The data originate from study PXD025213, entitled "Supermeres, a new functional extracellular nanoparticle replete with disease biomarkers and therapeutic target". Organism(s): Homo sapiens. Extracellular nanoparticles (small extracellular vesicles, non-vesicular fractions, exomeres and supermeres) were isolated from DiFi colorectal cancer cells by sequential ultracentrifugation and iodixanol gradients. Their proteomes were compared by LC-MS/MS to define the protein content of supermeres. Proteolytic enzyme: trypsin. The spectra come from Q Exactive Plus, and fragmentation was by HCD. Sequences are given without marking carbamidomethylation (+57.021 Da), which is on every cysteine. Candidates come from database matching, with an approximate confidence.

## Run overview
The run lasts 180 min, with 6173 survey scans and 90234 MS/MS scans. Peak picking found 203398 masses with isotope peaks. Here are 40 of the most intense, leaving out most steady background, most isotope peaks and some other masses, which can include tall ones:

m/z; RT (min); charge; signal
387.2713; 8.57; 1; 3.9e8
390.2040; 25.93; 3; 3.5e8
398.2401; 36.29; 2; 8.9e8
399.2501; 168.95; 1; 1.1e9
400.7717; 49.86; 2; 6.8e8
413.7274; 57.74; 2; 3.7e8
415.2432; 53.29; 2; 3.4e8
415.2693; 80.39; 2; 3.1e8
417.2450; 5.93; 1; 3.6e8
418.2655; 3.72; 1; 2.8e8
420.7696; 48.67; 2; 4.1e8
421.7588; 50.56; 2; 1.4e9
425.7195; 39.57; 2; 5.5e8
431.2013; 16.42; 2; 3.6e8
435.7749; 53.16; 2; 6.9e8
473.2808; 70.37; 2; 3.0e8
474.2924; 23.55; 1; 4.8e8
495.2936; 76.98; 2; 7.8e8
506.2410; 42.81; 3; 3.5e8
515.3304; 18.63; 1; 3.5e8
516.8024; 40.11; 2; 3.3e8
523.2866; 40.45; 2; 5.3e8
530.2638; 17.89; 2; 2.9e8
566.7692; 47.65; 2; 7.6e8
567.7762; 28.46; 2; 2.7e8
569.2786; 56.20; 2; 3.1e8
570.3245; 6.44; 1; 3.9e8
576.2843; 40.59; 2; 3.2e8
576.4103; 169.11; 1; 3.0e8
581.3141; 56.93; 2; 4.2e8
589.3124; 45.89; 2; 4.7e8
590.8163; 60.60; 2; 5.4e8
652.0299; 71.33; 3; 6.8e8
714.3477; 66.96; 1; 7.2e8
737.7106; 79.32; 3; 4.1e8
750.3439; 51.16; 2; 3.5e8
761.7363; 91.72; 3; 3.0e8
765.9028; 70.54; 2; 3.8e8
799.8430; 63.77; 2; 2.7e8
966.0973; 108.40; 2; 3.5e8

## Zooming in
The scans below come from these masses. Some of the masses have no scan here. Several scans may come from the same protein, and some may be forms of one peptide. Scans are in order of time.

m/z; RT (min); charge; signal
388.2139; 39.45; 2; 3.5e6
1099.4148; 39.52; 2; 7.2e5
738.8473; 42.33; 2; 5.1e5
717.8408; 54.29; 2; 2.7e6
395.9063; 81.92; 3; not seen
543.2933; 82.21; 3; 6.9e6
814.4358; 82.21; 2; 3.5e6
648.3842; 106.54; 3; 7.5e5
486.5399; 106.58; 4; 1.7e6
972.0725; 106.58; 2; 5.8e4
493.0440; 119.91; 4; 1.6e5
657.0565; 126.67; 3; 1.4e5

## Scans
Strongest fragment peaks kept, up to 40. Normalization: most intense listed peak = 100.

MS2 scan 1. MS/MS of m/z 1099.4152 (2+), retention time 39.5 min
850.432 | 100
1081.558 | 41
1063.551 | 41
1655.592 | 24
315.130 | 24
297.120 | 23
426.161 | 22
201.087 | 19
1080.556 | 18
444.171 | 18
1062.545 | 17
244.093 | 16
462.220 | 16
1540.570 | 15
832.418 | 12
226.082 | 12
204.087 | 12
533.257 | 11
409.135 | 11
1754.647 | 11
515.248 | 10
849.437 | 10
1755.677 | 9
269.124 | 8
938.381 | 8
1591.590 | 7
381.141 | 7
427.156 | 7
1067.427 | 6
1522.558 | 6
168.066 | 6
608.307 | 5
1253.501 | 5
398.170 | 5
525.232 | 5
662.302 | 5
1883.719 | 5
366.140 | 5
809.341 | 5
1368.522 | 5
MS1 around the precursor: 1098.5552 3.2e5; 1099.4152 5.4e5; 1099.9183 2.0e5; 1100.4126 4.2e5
Fragment matches:
* 462.220 = y4
* 533.257 = y5 +A
* 662.302 = y6 +E
* 809.341 = y7 +M(ox)
* 938.381 = y8 +E
* 1067.427 = y9 +E
* 1253.501 = y11 +DA
* 1368.522 = y12 +D
* 1540.570 = y14 +GD
* 1655.592 = y15 +D
* 1754.647 = y16 +V
* 1883.719 = y17 +E
* 244.093 = b2 +EN
* 315.130 = b3 +A
* 444.171 = b4 +E
* 515.248 = y5-H2O
* 1522.558 = y14-H2O
* 1591.590 = y15-CH4SO
* 226.082 = b2-H2O
* 297.120 = b3-H2O
* 426.161 = b4-H2O
* 525.232 = b5-H2O
* 201.087 = internal AE
Interpretation: ENAEVDGDDDAEEM(ox)EAKAED, probability 99%

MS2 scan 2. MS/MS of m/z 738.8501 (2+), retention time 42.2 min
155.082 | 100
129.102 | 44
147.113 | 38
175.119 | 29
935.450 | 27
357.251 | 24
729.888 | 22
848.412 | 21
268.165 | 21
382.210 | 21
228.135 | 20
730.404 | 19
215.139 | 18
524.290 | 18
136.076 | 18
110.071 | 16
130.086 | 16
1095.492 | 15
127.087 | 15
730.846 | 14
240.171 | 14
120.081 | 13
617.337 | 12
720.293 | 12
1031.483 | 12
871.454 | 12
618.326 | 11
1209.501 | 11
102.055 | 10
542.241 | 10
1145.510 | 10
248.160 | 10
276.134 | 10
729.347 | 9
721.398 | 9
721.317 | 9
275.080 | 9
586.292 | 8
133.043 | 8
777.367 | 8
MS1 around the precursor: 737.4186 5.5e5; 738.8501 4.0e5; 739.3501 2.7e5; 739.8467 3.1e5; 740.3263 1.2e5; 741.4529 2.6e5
Fragment matches:
* 147.113 = y1 +K
* 357.251 = y3 +PI
* 618.326 = y5 +NM(ox)
* 848.412 = y7 +TE
* 935.450 = y8 +S
* 1095.492 = y9 +C
* 155.082 = b2 +(+26)-AG
* 268.165 = b3 +L
* 382.210 = b4 +N
* 542.241 = b5 +C
* 129.102 = y1-H2O
* 130.086 = y1-NH3
* 871.454 = y8-CH4SO
* 1031.483 = y9-CH4SO
* 127.087 = a2
* 240.171 = a3
* 228.135 = internal LN
* 275.080 = internal NC
* 102.055 = imm. E
* 133.043 = imm. C(cam)
Interpretation: (+26)-AGLNCSTENM(ox)PIK, probability 90%

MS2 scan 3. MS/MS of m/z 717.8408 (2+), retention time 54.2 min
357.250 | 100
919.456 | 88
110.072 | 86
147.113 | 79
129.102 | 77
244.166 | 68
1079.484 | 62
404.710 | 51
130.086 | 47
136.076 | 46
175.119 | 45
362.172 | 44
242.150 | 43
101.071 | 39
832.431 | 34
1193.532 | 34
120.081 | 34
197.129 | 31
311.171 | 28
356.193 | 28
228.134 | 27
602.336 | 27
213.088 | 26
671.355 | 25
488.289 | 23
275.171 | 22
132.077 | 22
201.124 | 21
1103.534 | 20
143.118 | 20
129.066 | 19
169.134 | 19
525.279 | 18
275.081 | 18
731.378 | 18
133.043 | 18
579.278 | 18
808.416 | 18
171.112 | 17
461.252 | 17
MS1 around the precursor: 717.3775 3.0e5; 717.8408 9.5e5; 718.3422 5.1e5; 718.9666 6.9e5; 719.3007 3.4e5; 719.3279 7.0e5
Fragment matches:
* 147.113 = y1 +K
* 357.250 = y3 +PI
* 488.289 = y4 +M
* 602.336 = y5 +N
* 731.378 = y6 +E
* 832.431 = y7 +T
* 919.456 = y8 +S
* 1079.484 = y9 +C
* 1193.532 = y10 +N
* 129.066 = b2 +AG
* 242.150 = b3 +L
* 356.193 = b4 +N
* 129.102 = y1-H2O
* 130.086 = y1-NH3
* 101.071 = a2
* 143.118 = internal GL-CO
* 171.112 = internal GL
* 228.134 = internal LN
* 275.081 = internal NC
* 133.043 = imm. C(cam)
Interpretation: AGLNCSTENMPIK, probability 99%

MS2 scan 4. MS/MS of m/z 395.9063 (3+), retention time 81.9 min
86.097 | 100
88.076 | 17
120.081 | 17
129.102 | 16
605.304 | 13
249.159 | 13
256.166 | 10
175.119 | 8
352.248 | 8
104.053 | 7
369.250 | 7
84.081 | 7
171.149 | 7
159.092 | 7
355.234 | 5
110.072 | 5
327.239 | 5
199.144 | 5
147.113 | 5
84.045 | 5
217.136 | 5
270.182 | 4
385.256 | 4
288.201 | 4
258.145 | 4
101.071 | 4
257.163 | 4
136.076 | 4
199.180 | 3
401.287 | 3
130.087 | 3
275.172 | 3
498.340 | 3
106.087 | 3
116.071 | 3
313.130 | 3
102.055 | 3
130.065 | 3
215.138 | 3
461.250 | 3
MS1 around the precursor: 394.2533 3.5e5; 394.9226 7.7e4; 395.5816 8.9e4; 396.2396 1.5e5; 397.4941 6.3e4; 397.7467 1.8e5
Fragment matches:
* 147.113 = y1 +K
* 275.172 = y2 +Q
* 461.250 = y3 +W
* 605.304 = y5 +GS
* 199.144 = b2 +VV
* 256.166 = b3 +G
* 355.234 = b4 +V
* 129.102 = y1-H2O
* 130.087 = y1-NH3
* 257.163 = y2-H2O
* 258.145 = y2-NH3
* 171.149 = a2
* 327.239 = a4
* 270.182 = internal GVL
* 369.250 = internal VGVL
* 84.045 = imm. Q-NH3
* 84.081 = imm. K-NH3
* 86.097 = imm. L/I
* 101.071 = imm. Q
* 159.092 = imm. W
Interpretation: VVGVLLGSWQK, probability 99%

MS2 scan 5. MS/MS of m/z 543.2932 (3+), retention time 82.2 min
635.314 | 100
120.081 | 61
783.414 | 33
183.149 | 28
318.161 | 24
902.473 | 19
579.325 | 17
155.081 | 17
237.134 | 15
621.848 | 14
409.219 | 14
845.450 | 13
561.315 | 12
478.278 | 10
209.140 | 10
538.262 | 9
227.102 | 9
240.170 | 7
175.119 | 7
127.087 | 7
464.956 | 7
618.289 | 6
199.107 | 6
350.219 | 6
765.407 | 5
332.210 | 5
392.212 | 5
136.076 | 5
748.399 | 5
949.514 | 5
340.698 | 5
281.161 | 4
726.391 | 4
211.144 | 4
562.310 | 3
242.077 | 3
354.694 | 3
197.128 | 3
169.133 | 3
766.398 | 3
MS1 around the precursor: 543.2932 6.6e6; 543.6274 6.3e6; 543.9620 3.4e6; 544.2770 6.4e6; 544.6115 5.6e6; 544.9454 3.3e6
Fragment matches:
* 175.119 = y1 +R
* 409.219 = y3 +FS
* 538.262 = y4 +E
* 635.314 = y5 +P
* 318.161 = y5 2+
* 748.399 = y6 +I
* 845.450 = y7 +P
* 902.473 = y8 +G
* 237.134 = b2 +HV
* 350.219 = b3 +L
* 478.278 = b4 +Q
* 579.325 = b5 +T
* 726.391 = b6 +F
* 783.414 = b7 +G
* 392.212 = b7 2+
* 618.289 = y5-NH3
* 332.210 = b3-H2O
* 561.315 = b5-H2O
* 281.161 = b5-H2O 2+
* 354.694 = b6-H2O 2+
* 765.407 = b7-H2O
* 209.140 = a2
* 127.087 = internal GP-CO
* 155.081 = internal GP
* 183.149 = internal PI-CO
* 199.107 = internal PE-CO
* 211.144 = internal PI
* 227.102 = internal PE
* 120.081 = imm. F
Interpretation: HVLQTFGPIPEFSR, probability 99%

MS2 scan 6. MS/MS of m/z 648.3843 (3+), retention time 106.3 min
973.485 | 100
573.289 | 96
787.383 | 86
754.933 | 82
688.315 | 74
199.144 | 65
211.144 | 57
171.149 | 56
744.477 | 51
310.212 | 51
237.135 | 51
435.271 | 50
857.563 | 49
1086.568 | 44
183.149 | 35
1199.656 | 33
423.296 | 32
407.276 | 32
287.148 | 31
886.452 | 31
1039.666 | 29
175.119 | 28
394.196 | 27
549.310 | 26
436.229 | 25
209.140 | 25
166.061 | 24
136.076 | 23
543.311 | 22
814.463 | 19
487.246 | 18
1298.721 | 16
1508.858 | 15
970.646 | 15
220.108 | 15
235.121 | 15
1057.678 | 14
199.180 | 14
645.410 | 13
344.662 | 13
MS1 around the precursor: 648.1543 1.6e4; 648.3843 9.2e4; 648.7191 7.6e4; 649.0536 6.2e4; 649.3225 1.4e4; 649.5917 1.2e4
Fragment matches:
* 175.119 = y1 +R
* 436.229 = y3 +FN
* 573.289 = y4 +H
* 287.148 = y4 2+
* 688.315 = y5 +D
* 344.662 = y5 2+
* 787.383 = y6 +V
* 394.196 = y6 2+
* 886.452 = y7 +V
* 973.485 = y8 +S
* 487.246 = y8 2+
* 1086.568 = y9 +L
* 1199.656 = y10 +L
* 1298.721 = y11 +V
* 1508.858 = y13 +PL
* 754.933 = y13 2+
* 549.310 = y14 3+ +H
* 199.144 = b2 +VV
* 435.271 = b4 +VH
* 645.410 = b6 +PL
* 744.477 = b7 +V
* 857.563 = b8 +L
* 970.646 = b9 +L
* 1057.678 = b10 +S
* 814.463 = y14-H2O 2+
* 1039.666 = b10-H2O
* 171.149 = a2
* 407.276 = a4
* 183.149 = internal PL-CO
* 209.140 = internal VH-CO
* 211.144 = internal PL
* 235.121 = internal HP
* 237.135 = internal VH
* 310.212 = internal PLV
* 423.296 = internal PLVL
Interpretation: VVVHPLVLLSVVDHFNR, probability 99%

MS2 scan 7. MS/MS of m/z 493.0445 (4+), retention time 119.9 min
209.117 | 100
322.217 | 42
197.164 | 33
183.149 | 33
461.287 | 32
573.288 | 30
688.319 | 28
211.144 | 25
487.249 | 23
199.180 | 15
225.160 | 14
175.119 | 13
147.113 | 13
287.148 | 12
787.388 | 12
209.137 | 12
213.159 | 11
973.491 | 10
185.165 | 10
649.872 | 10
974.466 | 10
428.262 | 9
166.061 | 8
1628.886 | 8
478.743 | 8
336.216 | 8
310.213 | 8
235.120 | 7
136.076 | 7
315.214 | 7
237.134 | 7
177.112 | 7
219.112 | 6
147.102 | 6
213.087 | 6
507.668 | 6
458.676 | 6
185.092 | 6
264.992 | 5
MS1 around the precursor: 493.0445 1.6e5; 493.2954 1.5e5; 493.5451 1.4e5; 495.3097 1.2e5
Relative to scan 6, this peptide measures about 26.02 Da heavier. Recurring here: that scan's y1, y4, y4 2+, y5, y6, y8 and y8 2+. Shifted by that mass: scan 6's b2 to 225.160, b4 to 461.287.
Fragment matches:
* 175.119 = y1 +R
* 573.288 = y4 +HFN
* 287.148 = y4 2+
* 688.319 = y5 +D
* 787.388 = y6 +V
* 973.491 = y8 +SV
* 487.249 = y8 2+
* 649.872 = y11 2+ +VLL
* 225.160 = b2 +(+26)-VV
* 461.287 = b4 +VH
* 336.216 = b6 2+ +PL
* 1628.886 = y14-NH3
* 197.164 = a2
* 310.213 = internal PLV
Interpretation: (+26)-VVVHPLVLLSVVDHFNR, probability 85%

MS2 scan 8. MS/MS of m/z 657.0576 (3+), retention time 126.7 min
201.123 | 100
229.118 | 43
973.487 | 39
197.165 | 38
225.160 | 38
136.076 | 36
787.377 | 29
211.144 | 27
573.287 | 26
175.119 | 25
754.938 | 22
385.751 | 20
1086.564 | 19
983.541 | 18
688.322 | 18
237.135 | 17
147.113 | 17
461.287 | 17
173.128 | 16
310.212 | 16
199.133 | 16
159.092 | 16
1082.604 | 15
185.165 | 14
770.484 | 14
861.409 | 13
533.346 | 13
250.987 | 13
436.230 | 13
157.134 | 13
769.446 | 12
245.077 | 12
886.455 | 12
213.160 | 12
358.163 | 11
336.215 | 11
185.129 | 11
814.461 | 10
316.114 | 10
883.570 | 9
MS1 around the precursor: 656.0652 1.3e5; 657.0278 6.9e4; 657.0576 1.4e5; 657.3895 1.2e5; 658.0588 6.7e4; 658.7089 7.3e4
The same neutral mass as scan 7, at another charge, but 7 min later. Shared peaks include that scan's b2, b4, b6 2+, y1, y4, y5, y6 and y8.
Fragment matches:
* 175.119 = y1 +R
* 436.230 = y3 +FN
* 573.287 = y4 +H
* 688.322 = y5 +D
* 787.377 = y6 +V
* 886.455 = y7 +V
* 973.487 = y8 +S
* 1086.564 = y9 +L
* 754.938 = y13 2+
* 225.160 = b2 +(+26)-VV
* 461.287 = b4 +VH
* 336.215 = b6 2+ +PL
* 770.484 = b7 +V
* 385.751 = b7 2+
* 883.570 = b8 +L
* 814.461 = y14-H2O 2+
* 533.346 = b10-H2O 2+
* 197.165 = a2
* 173.128 = internal LS-CO
* 185.165 = internal LV-CO
* 201.123 = internal LS
* 211.144 = internal PL
* 213.160 = internal LV
* 237.135 = internal VH
* 310.212 = internal PLV
Interpretation: (+26)-VVVHPLVLLSVVDHFNR, probability 85%

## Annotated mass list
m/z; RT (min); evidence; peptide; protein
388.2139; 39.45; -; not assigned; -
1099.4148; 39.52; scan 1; ENAEVDGDDDAEEM(ox)EAKAED; EIF2S1
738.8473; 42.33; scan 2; (+26)-AGLNCSTENM(ox)PIK; EIF2S1
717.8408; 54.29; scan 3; AGLNCSTENMPIK; EIF2S1
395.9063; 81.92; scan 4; VVGVLLGSWQK; PSMD7
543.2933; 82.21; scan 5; HVLQTFGPIPEFSR; CRYL1
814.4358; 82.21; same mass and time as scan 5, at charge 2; HVLQTFGPIPEFSR; CRYL1
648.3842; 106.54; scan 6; VVVHPLVLLSVVDHFNR; PSMD7
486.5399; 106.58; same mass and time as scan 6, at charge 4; VVVHPLVLLSVVDHFNR; PSMD7
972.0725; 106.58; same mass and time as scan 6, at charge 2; VVVHPLVLLSVVDHFNR; PSMD7
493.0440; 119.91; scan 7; (+26)-VVVHPLVLLSVVDHFNR; PSMD7
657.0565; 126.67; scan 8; (+26)-VVVHPLVLLSVVDHFNR; PSMD7

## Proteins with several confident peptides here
- Scans 1, 2 and 3: 2 peptides of Eukaryotic translation initiation factor 2 subunit 1 (EIF2S1, P05198). These scans cover residues 214-226 and 296-315 of its 315 residues.
- Scans 4, 6, 7 and 8: 2 peptides of 26S proteasome non-ATPase regulatory subunit 7 (PSMD7, P51665). These scans cover residues 9-25 and 35-45 of its 324 residues.